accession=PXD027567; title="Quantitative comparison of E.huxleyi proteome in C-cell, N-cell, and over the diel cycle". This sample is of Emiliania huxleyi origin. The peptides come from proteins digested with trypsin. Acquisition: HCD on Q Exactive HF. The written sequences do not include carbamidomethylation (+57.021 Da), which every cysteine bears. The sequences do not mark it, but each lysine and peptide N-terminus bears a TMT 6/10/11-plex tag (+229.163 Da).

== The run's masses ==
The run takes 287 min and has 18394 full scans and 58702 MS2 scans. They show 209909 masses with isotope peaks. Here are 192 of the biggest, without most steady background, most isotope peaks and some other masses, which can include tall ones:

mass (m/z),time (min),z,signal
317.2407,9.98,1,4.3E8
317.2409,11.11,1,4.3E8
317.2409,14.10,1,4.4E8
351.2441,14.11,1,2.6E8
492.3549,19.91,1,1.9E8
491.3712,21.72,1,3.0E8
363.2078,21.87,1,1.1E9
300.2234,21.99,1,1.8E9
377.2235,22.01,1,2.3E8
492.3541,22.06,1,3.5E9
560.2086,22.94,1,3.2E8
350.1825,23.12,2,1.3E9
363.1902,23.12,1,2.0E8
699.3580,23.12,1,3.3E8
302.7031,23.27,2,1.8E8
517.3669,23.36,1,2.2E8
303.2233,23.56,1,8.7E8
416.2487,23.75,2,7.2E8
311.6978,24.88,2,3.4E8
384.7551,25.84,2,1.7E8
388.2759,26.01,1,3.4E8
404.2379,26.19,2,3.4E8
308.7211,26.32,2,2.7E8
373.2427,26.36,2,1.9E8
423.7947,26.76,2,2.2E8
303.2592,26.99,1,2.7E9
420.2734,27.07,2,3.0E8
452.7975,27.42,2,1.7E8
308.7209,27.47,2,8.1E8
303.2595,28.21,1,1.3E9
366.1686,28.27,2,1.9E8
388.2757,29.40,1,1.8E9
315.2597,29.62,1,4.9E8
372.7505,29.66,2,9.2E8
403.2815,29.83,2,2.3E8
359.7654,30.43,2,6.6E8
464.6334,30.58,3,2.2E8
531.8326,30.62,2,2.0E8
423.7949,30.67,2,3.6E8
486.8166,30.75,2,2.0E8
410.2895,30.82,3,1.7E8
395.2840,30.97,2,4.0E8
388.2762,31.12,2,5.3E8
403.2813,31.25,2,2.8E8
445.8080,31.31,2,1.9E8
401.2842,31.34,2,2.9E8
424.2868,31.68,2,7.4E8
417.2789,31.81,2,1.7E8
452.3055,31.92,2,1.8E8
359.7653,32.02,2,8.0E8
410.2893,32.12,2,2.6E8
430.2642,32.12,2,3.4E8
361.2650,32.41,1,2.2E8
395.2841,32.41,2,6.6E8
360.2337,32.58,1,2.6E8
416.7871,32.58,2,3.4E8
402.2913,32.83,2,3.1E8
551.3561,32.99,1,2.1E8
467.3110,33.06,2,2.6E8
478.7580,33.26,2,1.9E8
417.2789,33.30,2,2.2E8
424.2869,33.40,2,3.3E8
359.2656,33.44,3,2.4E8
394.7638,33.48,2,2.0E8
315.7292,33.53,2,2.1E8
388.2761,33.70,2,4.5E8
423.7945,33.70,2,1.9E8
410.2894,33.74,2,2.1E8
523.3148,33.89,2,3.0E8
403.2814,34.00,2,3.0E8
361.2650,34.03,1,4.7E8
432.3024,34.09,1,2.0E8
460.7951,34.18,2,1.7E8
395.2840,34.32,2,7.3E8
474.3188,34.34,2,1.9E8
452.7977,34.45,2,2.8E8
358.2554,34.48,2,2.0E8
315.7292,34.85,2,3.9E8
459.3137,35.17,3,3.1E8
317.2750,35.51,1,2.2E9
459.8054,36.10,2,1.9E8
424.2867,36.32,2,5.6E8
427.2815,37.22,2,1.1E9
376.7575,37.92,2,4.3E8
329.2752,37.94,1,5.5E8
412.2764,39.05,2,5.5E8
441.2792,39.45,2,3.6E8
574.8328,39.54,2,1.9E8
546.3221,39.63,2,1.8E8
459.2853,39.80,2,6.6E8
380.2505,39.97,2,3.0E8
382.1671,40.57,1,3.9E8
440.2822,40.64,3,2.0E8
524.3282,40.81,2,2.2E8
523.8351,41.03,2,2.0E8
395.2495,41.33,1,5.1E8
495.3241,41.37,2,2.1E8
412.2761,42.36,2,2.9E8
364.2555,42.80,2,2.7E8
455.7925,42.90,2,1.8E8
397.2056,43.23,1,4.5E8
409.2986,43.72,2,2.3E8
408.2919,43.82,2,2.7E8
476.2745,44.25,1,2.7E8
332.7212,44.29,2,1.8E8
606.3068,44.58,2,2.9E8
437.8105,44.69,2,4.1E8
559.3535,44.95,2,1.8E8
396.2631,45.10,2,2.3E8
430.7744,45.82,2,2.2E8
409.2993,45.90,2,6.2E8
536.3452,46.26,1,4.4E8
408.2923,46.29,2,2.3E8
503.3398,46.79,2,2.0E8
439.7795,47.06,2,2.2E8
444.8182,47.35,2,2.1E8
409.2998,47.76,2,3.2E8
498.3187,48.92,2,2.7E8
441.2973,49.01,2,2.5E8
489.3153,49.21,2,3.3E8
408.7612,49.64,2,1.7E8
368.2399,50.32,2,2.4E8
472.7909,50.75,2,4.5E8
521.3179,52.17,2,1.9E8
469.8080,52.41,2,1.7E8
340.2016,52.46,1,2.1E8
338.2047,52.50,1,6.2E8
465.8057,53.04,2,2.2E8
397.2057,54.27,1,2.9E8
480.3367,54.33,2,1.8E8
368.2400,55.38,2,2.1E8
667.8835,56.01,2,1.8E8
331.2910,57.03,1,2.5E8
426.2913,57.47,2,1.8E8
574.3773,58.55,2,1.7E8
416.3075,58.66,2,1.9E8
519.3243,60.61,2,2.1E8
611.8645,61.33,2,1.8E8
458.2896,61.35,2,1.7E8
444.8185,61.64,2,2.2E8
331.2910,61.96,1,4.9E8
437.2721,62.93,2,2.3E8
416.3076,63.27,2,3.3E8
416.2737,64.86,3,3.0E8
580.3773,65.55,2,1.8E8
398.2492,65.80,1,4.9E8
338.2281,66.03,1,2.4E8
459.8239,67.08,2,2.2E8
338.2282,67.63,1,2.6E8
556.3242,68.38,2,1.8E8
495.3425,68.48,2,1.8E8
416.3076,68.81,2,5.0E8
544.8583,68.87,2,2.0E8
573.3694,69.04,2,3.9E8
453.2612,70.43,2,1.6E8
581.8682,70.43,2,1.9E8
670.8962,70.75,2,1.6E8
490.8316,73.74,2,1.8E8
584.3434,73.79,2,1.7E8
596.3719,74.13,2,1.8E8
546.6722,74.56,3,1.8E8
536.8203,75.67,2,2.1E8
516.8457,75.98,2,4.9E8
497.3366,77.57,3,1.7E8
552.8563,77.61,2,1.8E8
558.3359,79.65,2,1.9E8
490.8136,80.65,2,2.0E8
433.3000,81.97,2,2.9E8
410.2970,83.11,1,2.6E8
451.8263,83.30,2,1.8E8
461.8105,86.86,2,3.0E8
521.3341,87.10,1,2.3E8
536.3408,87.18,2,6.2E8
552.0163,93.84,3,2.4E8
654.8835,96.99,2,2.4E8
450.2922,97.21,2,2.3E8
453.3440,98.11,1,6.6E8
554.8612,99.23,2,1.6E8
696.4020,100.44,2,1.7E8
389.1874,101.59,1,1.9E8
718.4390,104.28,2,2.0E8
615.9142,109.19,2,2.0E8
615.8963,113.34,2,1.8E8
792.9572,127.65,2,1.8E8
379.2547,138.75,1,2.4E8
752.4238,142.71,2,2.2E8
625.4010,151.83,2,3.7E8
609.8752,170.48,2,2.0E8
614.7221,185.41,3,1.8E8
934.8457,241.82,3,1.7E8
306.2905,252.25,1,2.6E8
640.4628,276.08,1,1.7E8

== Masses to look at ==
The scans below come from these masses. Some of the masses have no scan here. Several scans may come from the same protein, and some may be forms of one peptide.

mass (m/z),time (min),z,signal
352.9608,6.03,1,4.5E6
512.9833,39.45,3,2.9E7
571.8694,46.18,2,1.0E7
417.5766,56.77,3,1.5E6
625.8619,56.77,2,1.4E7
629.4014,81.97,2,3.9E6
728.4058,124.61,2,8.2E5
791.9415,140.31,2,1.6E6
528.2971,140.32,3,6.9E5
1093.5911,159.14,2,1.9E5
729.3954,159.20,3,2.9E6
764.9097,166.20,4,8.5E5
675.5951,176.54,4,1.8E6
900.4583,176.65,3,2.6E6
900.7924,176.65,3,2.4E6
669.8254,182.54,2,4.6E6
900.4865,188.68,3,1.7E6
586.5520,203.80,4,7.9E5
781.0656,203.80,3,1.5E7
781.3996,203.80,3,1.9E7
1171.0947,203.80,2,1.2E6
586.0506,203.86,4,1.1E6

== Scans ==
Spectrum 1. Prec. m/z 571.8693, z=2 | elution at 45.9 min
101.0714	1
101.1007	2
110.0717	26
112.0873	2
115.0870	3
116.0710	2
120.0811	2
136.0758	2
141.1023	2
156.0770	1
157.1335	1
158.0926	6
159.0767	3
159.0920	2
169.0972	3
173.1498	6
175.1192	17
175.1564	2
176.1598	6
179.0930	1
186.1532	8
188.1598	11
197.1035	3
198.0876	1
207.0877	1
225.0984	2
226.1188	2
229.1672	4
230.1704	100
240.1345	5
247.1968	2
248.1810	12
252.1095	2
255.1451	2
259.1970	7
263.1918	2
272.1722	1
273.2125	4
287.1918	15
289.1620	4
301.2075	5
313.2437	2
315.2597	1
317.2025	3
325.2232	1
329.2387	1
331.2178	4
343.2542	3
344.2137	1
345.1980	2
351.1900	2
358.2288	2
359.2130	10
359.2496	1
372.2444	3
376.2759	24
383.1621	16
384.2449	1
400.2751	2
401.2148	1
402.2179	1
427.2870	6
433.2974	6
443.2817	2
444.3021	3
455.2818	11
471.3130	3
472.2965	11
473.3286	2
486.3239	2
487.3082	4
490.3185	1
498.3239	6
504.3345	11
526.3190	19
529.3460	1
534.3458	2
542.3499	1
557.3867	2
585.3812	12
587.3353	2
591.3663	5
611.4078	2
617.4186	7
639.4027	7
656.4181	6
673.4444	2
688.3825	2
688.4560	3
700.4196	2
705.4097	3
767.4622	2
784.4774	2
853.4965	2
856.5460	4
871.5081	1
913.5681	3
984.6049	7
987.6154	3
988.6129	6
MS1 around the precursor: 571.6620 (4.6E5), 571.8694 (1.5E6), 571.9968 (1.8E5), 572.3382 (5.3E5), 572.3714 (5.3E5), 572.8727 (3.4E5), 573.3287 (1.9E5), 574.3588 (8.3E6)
What it could be: no confident match

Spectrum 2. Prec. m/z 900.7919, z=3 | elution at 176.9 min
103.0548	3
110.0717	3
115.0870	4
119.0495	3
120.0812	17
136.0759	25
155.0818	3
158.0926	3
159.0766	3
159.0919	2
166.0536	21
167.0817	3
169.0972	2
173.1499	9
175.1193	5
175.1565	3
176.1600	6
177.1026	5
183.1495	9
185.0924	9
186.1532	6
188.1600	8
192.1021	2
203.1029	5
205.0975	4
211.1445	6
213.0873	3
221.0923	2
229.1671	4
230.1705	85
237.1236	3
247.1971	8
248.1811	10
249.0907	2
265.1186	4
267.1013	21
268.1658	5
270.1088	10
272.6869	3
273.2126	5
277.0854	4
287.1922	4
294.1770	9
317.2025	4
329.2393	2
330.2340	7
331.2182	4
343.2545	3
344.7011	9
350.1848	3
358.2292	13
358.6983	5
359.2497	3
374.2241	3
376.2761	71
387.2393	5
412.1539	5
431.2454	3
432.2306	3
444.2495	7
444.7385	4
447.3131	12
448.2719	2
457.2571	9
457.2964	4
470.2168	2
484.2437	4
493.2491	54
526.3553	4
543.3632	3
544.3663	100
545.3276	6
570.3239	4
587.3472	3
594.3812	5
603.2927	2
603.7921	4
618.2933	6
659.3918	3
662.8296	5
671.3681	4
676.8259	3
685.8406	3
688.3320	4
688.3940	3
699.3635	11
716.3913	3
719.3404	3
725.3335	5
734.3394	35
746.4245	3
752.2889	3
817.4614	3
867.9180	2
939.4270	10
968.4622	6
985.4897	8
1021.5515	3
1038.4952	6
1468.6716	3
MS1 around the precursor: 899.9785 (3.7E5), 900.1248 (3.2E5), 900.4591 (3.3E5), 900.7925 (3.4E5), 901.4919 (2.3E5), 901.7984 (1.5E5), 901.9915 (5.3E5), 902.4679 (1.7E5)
What it could be: {"GSGREPGDYGFDPLGFASDPAK selected as M+2": "firm, 99%"}
Fragment annotation: F immonium (120.0812), Y immonium (136.0759), PG internal (155.0818), AS internal (159.0766), PA internal (169.0972), GF-CO internal (177.1026), PL-CO internal (183.1495), DP-CO internal (185.0924), GF internal (205.0975), PL internal (211.1445), DP internal (213.0873), YG internal (221.0923), cleaved tag (230.1705), PLG internal (268.1658), PGD internal (270.1088), y3^2 (272.6869), b1 (287.1922), b4^2 (294.1770), b5-NH3^2 (350.1848), b5^2 (358.6983), y1-NH3 (359.2497), b2 (374.2241), y1 (376.2761), b3 (431.2454), y2 (447.3131), b8-H2O^2 (484.2437), b8^2 (493.2491), y3-H2O (526.3553), y3 (544.3663), b4-NH3 (570.3239), b4 (587.3472), b10^2 (603.2927), b10^2 13C (603.7921), y4 (659.3918), b11^2 (676.8259), a5 (688.3940), b5-NH3 (699.3635), b5 (716.3913), b12-H2O^2 (725.3335), b12^2 (734.3394), y5 (746.4245), y6 (817.4614), b15^2 (867.9180), b8-NH3 (968.4622), b8 (985.4897), y8 (1021.5515)

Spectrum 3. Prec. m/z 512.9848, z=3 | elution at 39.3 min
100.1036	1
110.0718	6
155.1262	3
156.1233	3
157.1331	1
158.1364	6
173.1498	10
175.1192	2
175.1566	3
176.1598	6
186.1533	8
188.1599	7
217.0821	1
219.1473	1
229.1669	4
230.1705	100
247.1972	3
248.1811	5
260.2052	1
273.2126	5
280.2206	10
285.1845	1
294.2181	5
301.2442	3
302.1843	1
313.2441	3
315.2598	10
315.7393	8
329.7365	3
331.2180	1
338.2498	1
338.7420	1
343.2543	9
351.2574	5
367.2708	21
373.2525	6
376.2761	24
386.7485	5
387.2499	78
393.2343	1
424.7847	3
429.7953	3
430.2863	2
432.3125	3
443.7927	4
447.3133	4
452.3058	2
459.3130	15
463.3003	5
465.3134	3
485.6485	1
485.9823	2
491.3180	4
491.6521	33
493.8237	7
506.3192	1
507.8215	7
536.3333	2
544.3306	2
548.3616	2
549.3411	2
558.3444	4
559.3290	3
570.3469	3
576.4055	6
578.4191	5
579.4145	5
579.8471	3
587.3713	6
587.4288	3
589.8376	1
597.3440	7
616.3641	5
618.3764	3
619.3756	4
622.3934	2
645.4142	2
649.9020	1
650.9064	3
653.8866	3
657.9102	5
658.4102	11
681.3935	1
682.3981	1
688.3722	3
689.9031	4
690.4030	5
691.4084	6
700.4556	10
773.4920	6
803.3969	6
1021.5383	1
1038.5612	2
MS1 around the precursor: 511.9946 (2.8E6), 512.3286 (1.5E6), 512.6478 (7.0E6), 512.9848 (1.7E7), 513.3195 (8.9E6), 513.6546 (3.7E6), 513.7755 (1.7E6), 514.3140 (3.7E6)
What it could be: {"KADLQM(ox)K": "fair, 80%", "other": "speculative, 20%"}
Fragment annotation: cleaved tag (230.1705), b1^2 (294.2181), b2^2 (329.7365), y1 (376.2761), b3^2 (387.2499), b4^2 (443.7927), y2-CH4SO (459.3130), precursor-CH4SO^3 (491.6521), b5^2 (507.8215), y3-CH4SO (587.3713), b1 (587.4288), y4-CH4SO (700.4556), b3 (773.4920)

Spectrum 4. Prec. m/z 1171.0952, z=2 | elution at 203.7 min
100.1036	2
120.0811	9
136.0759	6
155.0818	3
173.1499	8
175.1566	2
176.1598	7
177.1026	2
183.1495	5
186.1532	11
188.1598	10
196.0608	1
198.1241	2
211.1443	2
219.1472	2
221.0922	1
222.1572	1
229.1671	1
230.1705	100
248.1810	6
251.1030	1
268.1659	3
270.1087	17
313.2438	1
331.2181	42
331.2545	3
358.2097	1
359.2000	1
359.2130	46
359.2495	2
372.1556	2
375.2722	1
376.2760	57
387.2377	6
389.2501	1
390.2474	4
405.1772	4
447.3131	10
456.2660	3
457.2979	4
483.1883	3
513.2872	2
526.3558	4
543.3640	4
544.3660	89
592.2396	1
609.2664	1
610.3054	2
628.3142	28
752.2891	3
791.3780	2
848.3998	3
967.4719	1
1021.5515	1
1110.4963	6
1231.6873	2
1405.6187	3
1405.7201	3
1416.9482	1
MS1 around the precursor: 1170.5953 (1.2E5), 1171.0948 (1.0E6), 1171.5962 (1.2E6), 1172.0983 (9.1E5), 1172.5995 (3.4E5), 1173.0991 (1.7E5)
What it could be: {"EPGDYGFDPLGFASDPAK": "firm, 99%"}
Fragment annotation: F immonium (120.0811), Y immonium (136.0759), PG internal (155.0818), PL-CO internal (183.1495), PL internal (211.1443), YG internal (221.0922), cleaved tag (230.1705), PLG internal (268.1659), PGD internal (270.1087), a1 (331.2181), b1 (359.2130), y1-NH3 (359.2495), y1 (376.2760), y2 (447.3131), b2 (456.2660), DYGF internal (483.1883), b3 (513.2872), y3-H2O (526.3558), y3 (544.3660), b4-H2O (610.3054), b4 (628.3142), b5 (791.3780), b6 (848.3998), y8 (1021.5515), b8 (1110.4963), y10 (1231.6873)

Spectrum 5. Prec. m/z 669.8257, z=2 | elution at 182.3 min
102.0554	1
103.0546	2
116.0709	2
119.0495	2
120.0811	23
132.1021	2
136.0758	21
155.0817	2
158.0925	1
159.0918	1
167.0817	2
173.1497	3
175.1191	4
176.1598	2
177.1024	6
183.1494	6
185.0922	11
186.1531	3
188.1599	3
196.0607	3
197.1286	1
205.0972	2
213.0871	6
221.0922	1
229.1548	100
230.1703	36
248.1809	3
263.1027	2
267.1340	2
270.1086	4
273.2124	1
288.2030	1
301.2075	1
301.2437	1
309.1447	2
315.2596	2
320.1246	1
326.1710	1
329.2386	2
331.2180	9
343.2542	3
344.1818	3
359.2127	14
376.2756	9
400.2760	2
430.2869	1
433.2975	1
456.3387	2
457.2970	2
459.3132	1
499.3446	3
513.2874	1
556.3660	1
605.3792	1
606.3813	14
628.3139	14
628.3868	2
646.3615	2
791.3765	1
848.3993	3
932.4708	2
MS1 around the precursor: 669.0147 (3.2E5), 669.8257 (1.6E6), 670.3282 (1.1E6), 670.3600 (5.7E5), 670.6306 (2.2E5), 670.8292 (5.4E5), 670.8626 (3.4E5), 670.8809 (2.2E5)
Against scan 4, this peptide measures about 1002.54 Da lighter. Shared peaks include scan 4's b1, b3, b4, b5 and b6. Moved by the same mass: scan 4's y10 to 229.1548 (y2 here).
What it could be: {"EPGDYGFDPL": "firm, 99%"}
Fragment annotation: E immonium (102.0554), F immonium (120.0811), y1 (132.1021), Y immonium (136.0758), PG internal (155.0817), GF-CO internal (177.1024), DP-CO internal (185.0922), GF internal (205.0972), DP internal (213.0871), YG internal (221.0922), y2 (229.1548), cleaved tag (230.1703), FD internal (263.1027), PGD internal (270.1086), GFD internal (320.1246), y3-H2O (326.1710), a1 (331.2180), y3 (344.1818), b1 (359.2127), b3 (513.2874), b4 (628.3139), b5 (791.3765), b6 (848.3993)

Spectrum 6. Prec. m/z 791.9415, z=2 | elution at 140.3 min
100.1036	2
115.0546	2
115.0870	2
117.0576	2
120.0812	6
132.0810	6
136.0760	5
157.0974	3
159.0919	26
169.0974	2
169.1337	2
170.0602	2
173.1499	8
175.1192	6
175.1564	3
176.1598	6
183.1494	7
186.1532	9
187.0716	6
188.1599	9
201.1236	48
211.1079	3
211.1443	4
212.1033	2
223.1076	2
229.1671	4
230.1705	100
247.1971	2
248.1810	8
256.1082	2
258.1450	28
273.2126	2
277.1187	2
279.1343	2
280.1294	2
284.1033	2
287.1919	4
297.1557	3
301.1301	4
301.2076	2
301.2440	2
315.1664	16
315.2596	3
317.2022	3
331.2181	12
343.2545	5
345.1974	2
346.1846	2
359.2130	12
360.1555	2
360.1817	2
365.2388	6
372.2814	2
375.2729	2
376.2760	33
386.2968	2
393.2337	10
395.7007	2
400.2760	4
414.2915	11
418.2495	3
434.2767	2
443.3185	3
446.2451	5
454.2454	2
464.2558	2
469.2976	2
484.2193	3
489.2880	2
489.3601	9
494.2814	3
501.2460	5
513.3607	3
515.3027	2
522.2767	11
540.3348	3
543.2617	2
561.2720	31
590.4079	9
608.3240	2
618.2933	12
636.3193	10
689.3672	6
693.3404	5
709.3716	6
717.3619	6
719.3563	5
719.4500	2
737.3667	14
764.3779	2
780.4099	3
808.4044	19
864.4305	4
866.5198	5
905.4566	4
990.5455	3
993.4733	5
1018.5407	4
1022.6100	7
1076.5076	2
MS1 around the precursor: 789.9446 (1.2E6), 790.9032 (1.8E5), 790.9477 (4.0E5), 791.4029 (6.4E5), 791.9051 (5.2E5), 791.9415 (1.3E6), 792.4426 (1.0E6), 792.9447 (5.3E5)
What it could be: {"ESDGVFETLK": "firm, 99%"}
Fragment annotation: F immonium (120.0812), cleaved tag (230.1705), a1 (331.2181), b1 (359.2130), y1 (376.2760), a2 (418.2495), b2 (446.2451), y2 (489.3601), b3-H2O (543.2617), b3 (561.2720), y3 (590.4079), b4 (618.2933), a5 (689.3672), b5 (717.3619), y4 (719.4500), b6 (864.4305), y5 (866.5198), b7 (993.4733), y7 (1022.6100), b8-H2O (1076.5076)

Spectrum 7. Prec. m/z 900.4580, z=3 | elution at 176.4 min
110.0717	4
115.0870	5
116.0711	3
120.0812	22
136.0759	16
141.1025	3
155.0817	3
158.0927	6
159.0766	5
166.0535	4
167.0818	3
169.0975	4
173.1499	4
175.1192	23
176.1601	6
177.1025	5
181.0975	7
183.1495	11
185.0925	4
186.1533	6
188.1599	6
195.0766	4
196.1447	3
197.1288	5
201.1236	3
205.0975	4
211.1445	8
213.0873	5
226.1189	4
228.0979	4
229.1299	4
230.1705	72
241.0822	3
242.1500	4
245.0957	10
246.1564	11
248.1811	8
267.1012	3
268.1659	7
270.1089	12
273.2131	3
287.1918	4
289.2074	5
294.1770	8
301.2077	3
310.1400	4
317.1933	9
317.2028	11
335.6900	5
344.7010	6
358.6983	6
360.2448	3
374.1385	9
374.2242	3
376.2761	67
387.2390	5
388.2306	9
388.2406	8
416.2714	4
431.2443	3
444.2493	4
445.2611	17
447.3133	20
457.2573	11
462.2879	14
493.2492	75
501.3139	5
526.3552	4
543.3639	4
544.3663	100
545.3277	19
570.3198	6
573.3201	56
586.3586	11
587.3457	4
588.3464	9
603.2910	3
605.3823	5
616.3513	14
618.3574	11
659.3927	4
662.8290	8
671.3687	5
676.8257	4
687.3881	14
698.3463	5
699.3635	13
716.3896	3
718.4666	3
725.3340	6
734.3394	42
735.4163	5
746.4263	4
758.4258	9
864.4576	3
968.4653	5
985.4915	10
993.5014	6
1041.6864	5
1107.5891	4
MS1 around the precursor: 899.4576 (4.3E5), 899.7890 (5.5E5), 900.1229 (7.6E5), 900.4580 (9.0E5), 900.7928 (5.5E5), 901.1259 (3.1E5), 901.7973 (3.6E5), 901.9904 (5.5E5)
What it could be: {"GSGREPGDYGFDPLGFASDPAK selected as M+1": "firm, 99%"}
Fragment annotation: F immonium (120.0812), Y immonium (136.0759), PA-CO internal (141.1025), PG internal (155.0817), AS internal (159.0766), PA internal (169.0975), GF-CO internal (177.1025), PL-CO internal (183.1495), DP-CO internal (185.0925), GF internal (205.0975), PL internal (211.1445), DP internal (213.0873), cleaved tag (230.1705), PLG internal (268.1659), PGD internal (270.1089), b1 (287.1918), b4^2 (294.1770), b5^2 (358.6983), b2 (374.2242), y1 (376.2761), b3 (431.2443), y2 (447.3133), b8^2 (493.2492), y3-H2O (526.3552), y3 (544.3663), b4-NH3 (570.3198), b4 (587.3457), b4 13C (588.3464), b10^2 (603.2910), y10^2 (616.3513), y4 (659.3927), b11^2 (676.8257), b5-NH3 (699.3635), b5 (716.3896), b12-H2O^2 (725.3340), b12^2 (734.3394), y5 (746.4263), b8-NH3 (968.4653), b8 (985.4915)

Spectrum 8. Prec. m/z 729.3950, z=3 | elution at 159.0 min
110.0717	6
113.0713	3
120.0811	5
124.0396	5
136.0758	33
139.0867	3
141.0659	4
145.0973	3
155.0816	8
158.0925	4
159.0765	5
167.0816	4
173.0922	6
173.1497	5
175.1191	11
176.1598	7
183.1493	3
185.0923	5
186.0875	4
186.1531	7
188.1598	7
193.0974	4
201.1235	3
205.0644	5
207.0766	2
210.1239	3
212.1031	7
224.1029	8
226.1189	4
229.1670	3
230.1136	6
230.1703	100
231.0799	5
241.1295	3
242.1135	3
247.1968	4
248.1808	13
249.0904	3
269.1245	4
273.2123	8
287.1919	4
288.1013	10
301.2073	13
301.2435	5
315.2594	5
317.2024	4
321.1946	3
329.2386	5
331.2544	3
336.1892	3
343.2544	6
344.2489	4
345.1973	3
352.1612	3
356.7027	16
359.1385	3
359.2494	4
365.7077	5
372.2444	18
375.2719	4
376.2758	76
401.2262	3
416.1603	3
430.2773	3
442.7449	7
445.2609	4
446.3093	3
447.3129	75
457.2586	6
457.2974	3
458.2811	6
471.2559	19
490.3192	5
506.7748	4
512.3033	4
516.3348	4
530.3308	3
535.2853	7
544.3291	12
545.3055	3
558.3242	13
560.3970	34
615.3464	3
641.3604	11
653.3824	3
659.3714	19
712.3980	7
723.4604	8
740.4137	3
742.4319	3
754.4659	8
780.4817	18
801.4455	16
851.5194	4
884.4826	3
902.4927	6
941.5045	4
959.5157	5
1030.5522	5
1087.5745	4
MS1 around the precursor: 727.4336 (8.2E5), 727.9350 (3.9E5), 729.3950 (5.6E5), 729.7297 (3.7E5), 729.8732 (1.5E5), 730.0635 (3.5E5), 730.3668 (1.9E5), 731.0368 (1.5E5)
What it could be: {"AAWTAATGAGM(ox)TAGYLAK": "firm, 99%"}
Fragment annotation: Y immonium (136.0758), TG-H2O internal (141.0659), TA-CO internal (145.0973), TA-H2O internal (155.0816), TG internal (159.0765), TA internal (173.0922), GAG internal (186.0875), GM(ox) internal (205.0644), ATG-H2O internal (212.1031), ATG internal (230.1136), cleaved tag (230.1703), M(ox)T-H2O internal (231.0799), M(ox)T internal (249.0904), a1 (273.2123), b1 (301.2073), a2 (344.2489), y1-NH3 (359.2494), b2 (372.2444), y1 (376.2758), y2 (447.3129), a3 (530.3308), b3 (558.3242), y3 (560.3970), b4-H2O (641.3604), b4 (659.3714), b5-H2O (712.3980), y4 (723.4604), y5 (780.4817), b6 (801.4455), y6 (851.5194), b7-H2O (884.4826), b7 (902.4927), b8-H2O (941.5045), b8 (959.5157), b9 (1030.5522), b10 (1087.5745)

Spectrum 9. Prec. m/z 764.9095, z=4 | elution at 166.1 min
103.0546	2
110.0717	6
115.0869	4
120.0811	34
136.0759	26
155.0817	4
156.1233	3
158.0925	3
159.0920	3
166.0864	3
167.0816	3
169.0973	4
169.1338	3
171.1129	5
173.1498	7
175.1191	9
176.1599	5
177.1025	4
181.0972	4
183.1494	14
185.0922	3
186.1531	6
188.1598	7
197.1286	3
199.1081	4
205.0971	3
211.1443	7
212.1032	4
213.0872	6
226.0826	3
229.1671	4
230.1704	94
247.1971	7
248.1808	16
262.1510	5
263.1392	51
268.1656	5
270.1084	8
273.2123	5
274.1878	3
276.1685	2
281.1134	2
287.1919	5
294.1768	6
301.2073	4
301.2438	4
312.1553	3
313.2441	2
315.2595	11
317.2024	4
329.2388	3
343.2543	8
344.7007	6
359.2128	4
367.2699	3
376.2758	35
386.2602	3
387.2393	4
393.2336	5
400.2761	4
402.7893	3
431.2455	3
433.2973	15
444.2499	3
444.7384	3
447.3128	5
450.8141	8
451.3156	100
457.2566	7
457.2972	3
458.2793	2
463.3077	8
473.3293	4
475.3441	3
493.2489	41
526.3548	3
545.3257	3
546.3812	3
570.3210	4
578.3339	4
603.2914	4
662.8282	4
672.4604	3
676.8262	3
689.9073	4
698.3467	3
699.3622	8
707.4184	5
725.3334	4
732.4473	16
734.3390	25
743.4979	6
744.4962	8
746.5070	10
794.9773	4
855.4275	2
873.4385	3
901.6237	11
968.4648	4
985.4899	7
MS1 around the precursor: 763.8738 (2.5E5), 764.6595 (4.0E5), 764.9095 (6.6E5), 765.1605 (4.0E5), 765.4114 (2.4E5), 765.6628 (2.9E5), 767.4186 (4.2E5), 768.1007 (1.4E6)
What it could be: {"GSGREPGDYGFDPLGFASDPAKK selected as M+1": "firm, 99%"}
Fragment annotation: F immonium (120.0811), Y immonium (136.0759), cleaved tag (230.1704), PLG internal (268.1656), PGD internal (270.1084), b1 (287.1919), b4^2 (294.1768), y2^2 (367.2699), y1 (376.2758), y3^2 (402.7893), b3 (431.2455), y4^2 (451.3156), b8^2 (493.2489), PAK internal (526.3548), b4-NH3 (570.3210), b10^2 (603.2914), b11^2 (676.8262), y9^2 (689.9073), b5-NH3 (699.3622), b12-H2O^2 (725.3334), b12^2 (734.3390), y11^2 (794.9773), y4 (901.6237), b8-NH3 (968.4648), b8 (985.4899)

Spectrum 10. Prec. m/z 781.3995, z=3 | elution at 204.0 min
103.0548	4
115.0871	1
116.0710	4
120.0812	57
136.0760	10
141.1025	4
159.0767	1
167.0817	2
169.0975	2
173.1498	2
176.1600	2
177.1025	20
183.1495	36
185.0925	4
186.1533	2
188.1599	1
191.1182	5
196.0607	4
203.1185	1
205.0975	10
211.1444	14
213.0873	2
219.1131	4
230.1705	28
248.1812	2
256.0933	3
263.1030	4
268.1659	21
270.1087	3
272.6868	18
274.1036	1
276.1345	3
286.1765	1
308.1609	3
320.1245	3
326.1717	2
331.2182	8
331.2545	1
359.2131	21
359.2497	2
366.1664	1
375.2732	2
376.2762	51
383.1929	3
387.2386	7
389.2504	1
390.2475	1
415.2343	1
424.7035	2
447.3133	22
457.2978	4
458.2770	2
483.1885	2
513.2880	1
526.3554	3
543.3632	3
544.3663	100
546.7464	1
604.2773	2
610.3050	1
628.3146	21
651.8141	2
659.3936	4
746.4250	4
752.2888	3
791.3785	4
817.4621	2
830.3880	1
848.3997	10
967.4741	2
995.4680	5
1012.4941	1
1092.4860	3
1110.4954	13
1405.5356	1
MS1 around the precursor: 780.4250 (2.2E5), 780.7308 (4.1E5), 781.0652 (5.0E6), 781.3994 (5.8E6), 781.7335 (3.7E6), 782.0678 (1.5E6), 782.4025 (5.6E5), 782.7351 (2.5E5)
What it could be: {"EPGDYGFDPLGFASDPAK selected as M+1": "firm, 99%"}
Fragment annotation: F immonium (120.0812), Y immonium (136.0760), PA-CO internal (141.1025), AS internal (159.0767), PA internal (169.0975), GF-CO internal (177.1025), PL-CO internal (183.1495), DP-CO internal (185.0925), FA-CO internal (191.1182), GF internal (205.0975), PL internal (211.1444), DP internal (213.0873), FA internal (219.1131), cleaved tag (230.1705), ASD-H2O internal (256.0933), FD internal (263.1030), PLG internal (268.1659), PGD internal (270.1087), y3^2 (272.6868), ASD internal (274.1036), GFA internal (276.1345), GFD internal (320.1245), DPL internal (326.1717), a1 (331.2182), b1 (359.2131), y1-NH3 (359.2497), y1 (376.2762), DPLG internal (383.1929), PLGF internal (415.2343), y2 (447.3133), DYGF internal (483.1885), b3 (513.2880), y3-H2O (526.3554), y3 (544.3663), b4-H2O (610.3050), b4 (628.3146), y4 (659.3936), y5 (746.4250), b5 (791.3785), y6 (817.4621), b6-H2O (830.3880), b6 (848.3997), a7 (967.4741), b7 (995.4680), b8-H2O (1092.4860), b8 (1110.4954)

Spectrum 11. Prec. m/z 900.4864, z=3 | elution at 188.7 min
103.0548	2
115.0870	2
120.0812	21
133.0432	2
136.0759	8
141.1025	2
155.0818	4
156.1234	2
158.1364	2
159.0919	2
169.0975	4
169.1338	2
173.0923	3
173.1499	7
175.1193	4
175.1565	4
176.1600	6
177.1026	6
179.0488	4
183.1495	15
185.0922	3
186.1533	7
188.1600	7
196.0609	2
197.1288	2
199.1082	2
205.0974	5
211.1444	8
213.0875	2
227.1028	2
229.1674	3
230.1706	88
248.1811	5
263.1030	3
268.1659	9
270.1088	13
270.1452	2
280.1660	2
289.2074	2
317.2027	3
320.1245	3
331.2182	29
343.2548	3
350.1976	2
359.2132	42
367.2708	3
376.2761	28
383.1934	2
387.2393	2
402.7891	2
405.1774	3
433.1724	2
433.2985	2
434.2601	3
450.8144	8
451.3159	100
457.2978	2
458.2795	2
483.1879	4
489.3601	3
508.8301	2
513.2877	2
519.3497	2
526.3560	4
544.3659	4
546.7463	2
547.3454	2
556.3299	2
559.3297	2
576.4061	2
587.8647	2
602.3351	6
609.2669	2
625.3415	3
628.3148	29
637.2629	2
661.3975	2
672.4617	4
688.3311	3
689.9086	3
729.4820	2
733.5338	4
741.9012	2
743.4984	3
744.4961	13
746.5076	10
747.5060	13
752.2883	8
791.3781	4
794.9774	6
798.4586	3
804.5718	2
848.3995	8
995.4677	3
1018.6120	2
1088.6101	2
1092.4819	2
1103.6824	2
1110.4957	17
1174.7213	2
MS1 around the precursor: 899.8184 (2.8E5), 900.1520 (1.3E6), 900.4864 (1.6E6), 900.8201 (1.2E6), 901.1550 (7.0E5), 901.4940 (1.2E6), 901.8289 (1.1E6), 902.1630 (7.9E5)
What it could be: {"EPGDYGFDPLGFASDPAKK selected as M+1": "firm, 99%"}
Fragment annotation: F immonium (120.0812), Y immonium (136.0759), PA-CO internal (141.1025), PG internal (155.0818), PA internal (169.0975), GF-CO internal (177.1026), PL-CO internal (183.1495), DP-CO internal (185.0922), GF internal (205.0974), PL internal (211.1444), DP internal (213.0875), cleaved tag (230.1706), FD internal (263.1030), PLG internal (268.1659), PGD internal (270.1088), GFD internal (320.1245), a1 (331.2182), b1 (359.2132), y2^2 (367.2708), y1 (376.2761), DPLG internal (383.1934), y3^2 (402.7891), PGDY internal (433.1724), y4^2 (451.3159), DYGF internal (483.1879), y5^2 (508.8301), b3 (513.2877), PAK internal (526.3560), y7^2 (587.8647), b4 (628.3148), PGDYGF internal (637.2629), y8^2 (661.3975), y9^2 (689.9086), y2 (733.5338), b5 (791.3781), y11^2 (794.9774), y3 (804.5718), b6 (848.3995), b7 (995.4677), b8-H2O (1092.4819), y6 (1103.6824), b8 (1110.4957), y7 (1174.7213)

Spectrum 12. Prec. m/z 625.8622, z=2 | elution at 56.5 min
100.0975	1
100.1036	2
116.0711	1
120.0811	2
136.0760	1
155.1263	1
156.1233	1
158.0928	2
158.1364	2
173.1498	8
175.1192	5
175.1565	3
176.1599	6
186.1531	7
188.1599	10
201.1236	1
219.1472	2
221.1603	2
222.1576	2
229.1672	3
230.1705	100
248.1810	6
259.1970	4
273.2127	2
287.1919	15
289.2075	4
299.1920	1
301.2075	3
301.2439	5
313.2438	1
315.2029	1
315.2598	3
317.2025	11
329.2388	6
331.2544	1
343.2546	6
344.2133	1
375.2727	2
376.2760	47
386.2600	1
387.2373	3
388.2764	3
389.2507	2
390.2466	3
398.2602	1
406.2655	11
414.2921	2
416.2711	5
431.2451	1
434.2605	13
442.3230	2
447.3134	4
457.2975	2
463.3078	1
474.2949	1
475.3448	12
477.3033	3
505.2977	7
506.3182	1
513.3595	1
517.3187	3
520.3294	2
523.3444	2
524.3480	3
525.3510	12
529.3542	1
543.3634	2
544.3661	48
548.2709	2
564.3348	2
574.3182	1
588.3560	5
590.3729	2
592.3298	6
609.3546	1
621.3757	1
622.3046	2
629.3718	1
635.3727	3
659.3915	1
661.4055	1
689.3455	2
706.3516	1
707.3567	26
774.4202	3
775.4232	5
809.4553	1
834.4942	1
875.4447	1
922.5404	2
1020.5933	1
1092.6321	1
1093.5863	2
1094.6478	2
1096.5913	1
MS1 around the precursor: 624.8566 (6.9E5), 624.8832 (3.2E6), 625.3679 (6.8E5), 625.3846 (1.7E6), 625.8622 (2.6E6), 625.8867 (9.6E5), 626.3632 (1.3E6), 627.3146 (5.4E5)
Against scan 4, this peptide measures about 1090.47 Da lighter. Recurring here: that scan's y1, y2 and y3.
What it could be: {"GFASDPAK": "firm, 99%"}
Fragment annotation: F immonium (120.0811), cleaved tag (230.1705), a1 (259.1970), b1 (287.1919), y1 (376.2760), a2 (406.2655), b2 (434.2605), y2 (447.3134), a3 (477.3033), b3 (505.2977), y3 (544.3661), a4 (564.3348), b4-H2O (574.3182), b4 (592.3298), y4 (659.3915), b5-H2O (689.3455), b5 (707.3567), b7 (875.4447)

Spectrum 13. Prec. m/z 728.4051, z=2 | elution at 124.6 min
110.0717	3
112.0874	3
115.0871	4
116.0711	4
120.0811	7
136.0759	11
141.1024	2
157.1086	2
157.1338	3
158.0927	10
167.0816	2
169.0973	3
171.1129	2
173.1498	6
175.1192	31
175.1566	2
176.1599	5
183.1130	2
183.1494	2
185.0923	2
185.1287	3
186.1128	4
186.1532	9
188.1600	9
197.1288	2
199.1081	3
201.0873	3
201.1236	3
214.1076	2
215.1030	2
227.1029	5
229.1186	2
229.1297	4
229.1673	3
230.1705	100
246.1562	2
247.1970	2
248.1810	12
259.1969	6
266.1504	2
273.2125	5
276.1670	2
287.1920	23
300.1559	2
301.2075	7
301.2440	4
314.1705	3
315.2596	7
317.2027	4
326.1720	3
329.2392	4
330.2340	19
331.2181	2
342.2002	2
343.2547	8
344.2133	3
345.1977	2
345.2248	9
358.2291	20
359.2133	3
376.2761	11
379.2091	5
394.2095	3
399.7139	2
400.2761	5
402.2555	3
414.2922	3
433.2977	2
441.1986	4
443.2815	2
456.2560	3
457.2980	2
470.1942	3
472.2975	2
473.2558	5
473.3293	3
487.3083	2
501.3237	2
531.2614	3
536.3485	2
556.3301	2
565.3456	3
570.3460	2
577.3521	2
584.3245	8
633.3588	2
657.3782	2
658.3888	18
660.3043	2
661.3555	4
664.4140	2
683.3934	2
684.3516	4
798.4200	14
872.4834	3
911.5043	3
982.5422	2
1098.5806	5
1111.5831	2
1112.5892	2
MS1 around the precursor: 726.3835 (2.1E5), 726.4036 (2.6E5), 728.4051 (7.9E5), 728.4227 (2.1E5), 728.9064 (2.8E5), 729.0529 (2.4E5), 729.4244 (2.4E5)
What it could be: {"GAPEVDLAEVAR": "firm, 99%"}
Fragment annotation: R-NH3 immonium (112.0874), y1-H2O (157.1086), y1-NH3 (158.0927), y1 (175.1192), y2-NH3 (229.1297), cleaved tag (230.1705), y2 (246.1562), a1 (259.1969), b1 (287.1920), DLA internal (300.1559), LAE internal (314.1705), PEV internal (326.1720), a2 (330.2340), y3 (345.2248), b2 (358.2291), PEVD internal (441.1986), y4-H2O (456.2560), a4 (556.3301), b4 (584.3245), y6 (658.3888), b5 (683.3934), b6 (798.4200), y8 (872.4834), b7 (911.5043), b8 (982.5422), y10 (1098.5806), b9 (1111.5831), b9 13C (1112.5892)

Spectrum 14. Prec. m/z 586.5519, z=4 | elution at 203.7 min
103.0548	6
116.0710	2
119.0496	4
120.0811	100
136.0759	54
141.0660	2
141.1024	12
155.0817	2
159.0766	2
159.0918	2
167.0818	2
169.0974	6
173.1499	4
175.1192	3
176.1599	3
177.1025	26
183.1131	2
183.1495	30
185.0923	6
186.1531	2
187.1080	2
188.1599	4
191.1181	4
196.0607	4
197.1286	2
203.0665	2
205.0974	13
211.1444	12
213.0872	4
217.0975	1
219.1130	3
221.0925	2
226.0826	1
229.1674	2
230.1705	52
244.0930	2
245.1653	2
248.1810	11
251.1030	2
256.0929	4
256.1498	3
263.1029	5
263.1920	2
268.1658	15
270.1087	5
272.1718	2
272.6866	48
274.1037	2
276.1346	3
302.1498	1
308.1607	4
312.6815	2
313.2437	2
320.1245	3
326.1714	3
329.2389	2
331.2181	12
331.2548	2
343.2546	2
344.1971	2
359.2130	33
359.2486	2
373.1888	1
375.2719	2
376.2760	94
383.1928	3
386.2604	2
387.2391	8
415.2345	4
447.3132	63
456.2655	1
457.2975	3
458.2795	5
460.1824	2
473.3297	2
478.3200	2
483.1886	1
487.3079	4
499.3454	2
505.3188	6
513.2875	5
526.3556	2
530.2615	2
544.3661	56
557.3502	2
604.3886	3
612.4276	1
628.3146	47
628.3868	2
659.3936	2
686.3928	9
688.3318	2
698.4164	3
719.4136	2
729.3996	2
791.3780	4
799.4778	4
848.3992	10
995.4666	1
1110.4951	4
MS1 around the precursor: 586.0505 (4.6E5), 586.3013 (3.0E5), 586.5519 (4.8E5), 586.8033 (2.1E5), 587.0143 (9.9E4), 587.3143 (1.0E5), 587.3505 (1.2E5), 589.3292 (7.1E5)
What it could be: {"EPGDYGFDPLGFASDPAK selected as M+2": "firm, 99%"}
Fragment annotation: F immonium (120.0811), Y immonium (136.0759), AS-H2O internal (141.0660), PA-CO internal (141.1024), PG internal (155.0817), AS internal (159.0766), PA internal (169.0974), GF-CO internal (177.1025), PL-CO internal (183.1495), DP-CO internal (185.0923), FA-CO internal (191.1181), SD internal (203.0665), GF internal (205.0974), PL internal (211.1444), DP internal (213.0872), FA internal (219.1130), YG internal (221.0925), cleaved tag (230.1705), ASD-H2O internal (256.0929), FD internal (263.1029), PLG internal (268.1658), PGD internal (270.1087), y3^2 (272.6866), ASD internal (274.1037), GFA internal (276.1346), GFD internal (320.1245), DPL internal (326.1714), a1 (331.2181), b1 (359.2130), y1-NH3 (359.2486), y1 (376.2760), DPLG internal (383.1928), PLGF internal (415.2345), y2 (447.3132), b2 (456.2655), DYGF internal (483.1886), b3 (513.2875), y3-H2O (526.3556), y3 (544.3661), b4 (628.3146), y4 (659.3936), y5-NH3 (729.3996), b5 (791.3780), b6 (848.3992), b7 (995.4666), b8 (1110.4951)

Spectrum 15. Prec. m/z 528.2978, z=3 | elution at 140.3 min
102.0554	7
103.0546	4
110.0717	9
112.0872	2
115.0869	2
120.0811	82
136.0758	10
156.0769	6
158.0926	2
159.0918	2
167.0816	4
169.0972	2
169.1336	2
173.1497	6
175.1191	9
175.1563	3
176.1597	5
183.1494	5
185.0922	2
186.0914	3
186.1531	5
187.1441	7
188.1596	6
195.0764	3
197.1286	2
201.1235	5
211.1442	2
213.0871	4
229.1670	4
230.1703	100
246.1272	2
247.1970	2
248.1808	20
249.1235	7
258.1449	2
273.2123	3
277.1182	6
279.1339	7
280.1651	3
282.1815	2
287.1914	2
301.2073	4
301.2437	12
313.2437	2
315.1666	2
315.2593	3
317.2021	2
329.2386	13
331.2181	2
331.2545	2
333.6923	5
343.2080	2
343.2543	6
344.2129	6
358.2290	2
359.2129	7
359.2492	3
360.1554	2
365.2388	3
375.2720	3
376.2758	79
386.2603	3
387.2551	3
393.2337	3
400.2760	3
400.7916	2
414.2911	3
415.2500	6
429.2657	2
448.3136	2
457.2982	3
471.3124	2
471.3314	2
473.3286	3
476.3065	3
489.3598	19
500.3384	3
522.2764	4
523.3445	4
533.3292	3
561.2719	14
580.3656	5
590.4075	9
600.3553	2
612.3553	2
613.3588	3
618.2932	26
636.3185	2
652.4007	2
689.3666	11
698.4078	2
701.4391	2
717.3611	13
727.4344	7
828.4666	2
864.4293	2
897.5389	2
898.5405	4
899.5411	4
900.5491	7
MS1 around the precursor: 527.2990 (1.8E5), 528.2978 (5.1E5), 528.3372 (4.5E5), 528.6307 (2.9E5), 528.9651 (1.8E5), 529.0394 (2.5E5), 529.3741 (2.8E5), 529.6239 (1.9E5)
The same neutral mass as scan 6, in a different charge state and at about the same time. The peaks in common include that scan's b1, b3, b4, b5, b6, y1, y2 and y3.
What it could be: {"ESDGVFETLK": "firm, 99%"}
Fragment annotation: E immonium (102.0554), F immonium (120.0811), cleaved tag (230.1703), y3-NH3^2 (287.1914), a1 (331.2181), b1 (359.2129), y1-NH3 (359.2492), y1 (376.2758), y2 (489.3598), b3 (561.2719), y3 (590.4075), b4 (618.2932), a5 (689.3666), y4-H2O (701.4391), b5 (717.3611), b6 (864.4293)

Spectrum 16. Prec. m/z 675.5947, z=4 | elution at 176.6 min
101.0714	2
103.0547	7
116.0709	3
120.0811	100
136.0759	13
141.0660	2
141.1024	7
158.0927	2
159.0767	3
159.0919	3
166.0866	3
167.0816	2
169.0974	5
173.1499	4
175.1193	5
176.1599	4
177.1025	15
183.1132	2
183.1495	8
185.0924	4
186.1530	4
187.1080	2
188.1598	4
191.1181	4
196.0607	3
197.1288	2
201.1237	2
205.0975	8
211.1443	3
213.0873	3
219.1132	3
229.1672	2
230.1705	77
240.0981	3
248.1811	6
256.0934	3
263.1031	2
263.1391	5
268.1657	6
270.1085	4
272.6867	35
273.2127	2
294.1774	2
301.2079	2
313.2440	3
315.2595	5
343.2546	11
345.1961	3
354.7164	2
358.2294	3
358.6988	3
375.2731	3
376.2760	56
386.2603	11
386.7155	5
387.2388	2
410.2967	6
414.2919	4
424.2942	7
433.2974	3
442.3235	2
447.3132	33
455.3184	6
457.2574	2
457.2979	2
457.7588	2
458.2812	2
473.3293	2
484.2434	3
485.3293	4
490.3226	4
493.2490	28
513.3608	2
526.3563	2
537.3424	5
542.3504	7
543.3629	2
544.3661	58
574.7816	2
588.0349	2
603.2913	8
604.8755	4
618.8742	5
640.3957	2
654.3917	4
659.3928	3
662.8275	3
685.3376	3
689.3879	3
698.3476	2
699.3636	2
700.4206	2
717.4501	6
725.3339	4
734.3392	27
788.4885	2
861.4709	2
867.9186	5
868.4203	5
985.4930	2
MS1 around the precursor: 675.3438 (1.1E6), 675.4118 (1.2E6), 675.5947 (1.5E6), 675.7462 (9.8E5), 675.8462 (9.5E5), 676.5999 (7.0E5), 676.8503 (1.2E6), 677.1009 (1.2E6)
What it could be: {"GSGREPGDYGFDPLGFASDPAK selected as M+1": "firm, 99%"}
Fragment annotation: F immonium (120.0811), Y immonium (136.0759), AS-H2O internal (141.0660), PA-CO internal (141.1024), AS internal (159.0767), PA internal (169.0974), GF-CO internal (177.1025), PL-CO internal (183.1495), DP-CO internal (185.0924), FA-CO internal (191.1181), GF internal (205.0975), PL internal (211.1443), DP internal (213.0873), FA internal (219.1132), cleaved tag (230.1705), FD internal (263.1031), PLG internal (268.1657), PGD internal (270.1085), y3^2 (272.6867), b4^2 (294.1774), b5^2 (358.6988), y1 (376.2760), y2 (447.3132), b8-H2O^2 (484.2434), b8^2 (493.2490), y3-H2O (526.3563), y3 (544.3661), b9^2 (574.7816), b10^2 (603.2913), y4 (659.3928), b5-NH3 (699.3636), b12-H2O^2 (725.3339), b12^2 (734.3392), b15^2 (867.9186), b15^2 13C (868.4203), b8 (985.4930)

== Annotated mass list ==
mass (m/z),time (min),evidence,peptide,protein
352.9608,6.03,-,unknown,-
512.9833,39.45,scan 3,KADLQM(ox)K (uncertain),"Lhcf1, if the peptide is right"
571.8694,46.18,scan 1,unknown,-
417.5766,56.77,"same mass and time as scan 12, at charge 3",GFASDPAK,Lhcf1
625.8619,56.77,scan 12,GFASDPAK,Lhcf1
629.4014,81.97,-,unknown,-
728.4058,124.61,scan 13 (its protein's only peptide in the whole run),GAPEVDLAEVAR,ATP-dependent (S)-NAD(P)H-hydrate dehydratase (R1D790) (rests on one peptide)
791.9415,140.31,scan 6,ESDGVFETLK,Sugar phosphate transporter domain-containing protein (R1FIQ2)
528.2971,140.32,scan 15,ESDGVFETLK,Sugar phosphate transporter domain-containing protein (R1FIQ2)
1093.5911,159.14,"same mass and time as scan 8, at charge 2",AAWTAATGAGM(ox)TAGYLAK,Sugar phosphate transporter domain-containing protein (R1FIQ2)
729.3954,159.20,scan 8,AAWTAATGAGM(ox)TAGYLAK,Sugar phosphate transporter domain-containing protein (R1FIQ2)
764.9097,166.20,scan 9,GSGREPGDYGFDPLGFASDPAKK selected as M+1,Lhcf1
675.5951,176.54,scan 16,GSGREPGDYGFDPLGFASDPAK selected as M+1,Lhcf1
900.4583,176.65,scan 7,GSGREPGDYGFDPLGFASDPAK selected as M+1,Lhcf1
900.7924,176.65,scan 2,GSGREPGDYGFDPLGFASDPAK selected as M+2,Lhcf1
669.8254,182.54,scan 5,EPGDYGFDPL,Lhcf1
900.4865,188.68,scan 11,EPGDYGFDPLGFASDPAKK selected as M+1,Lhcf1
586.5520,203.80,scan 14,EPGDYGFDPLGFASDPAK selected as M+2,Lhcf1
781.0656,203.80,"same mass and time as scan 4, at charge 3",EPGDYGFDPLGFASDPAK,Lhcf1
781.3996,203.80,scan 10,EPGDYGFDPLGFASDPAK selected as M+1,Lhcf1
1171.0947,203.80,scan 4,EPGDYGFDPLGFASDPAK,Lhcf1
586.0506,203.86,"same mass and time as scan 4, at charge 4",EPGDYGFDPLGFASDPAK,Lhcf1

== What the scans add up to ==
- Scans 2, 4, 5, 7, 9, 10, 11, 12, 14 and 16: 6 peptides of Light harvesting protein (Lhcf1, R1ESZ0). These scans cover residues 155-177 of its 231 residues. Scan 3 may belong here too.
- Scans 6, 8 and 15: 2 peptides of Sugar phosphate transporter domain-containing protein (EMIHUDRAFT_352050, R1FIQ2). These scans cover residues 62-71 and 277-294 of its 371 residues.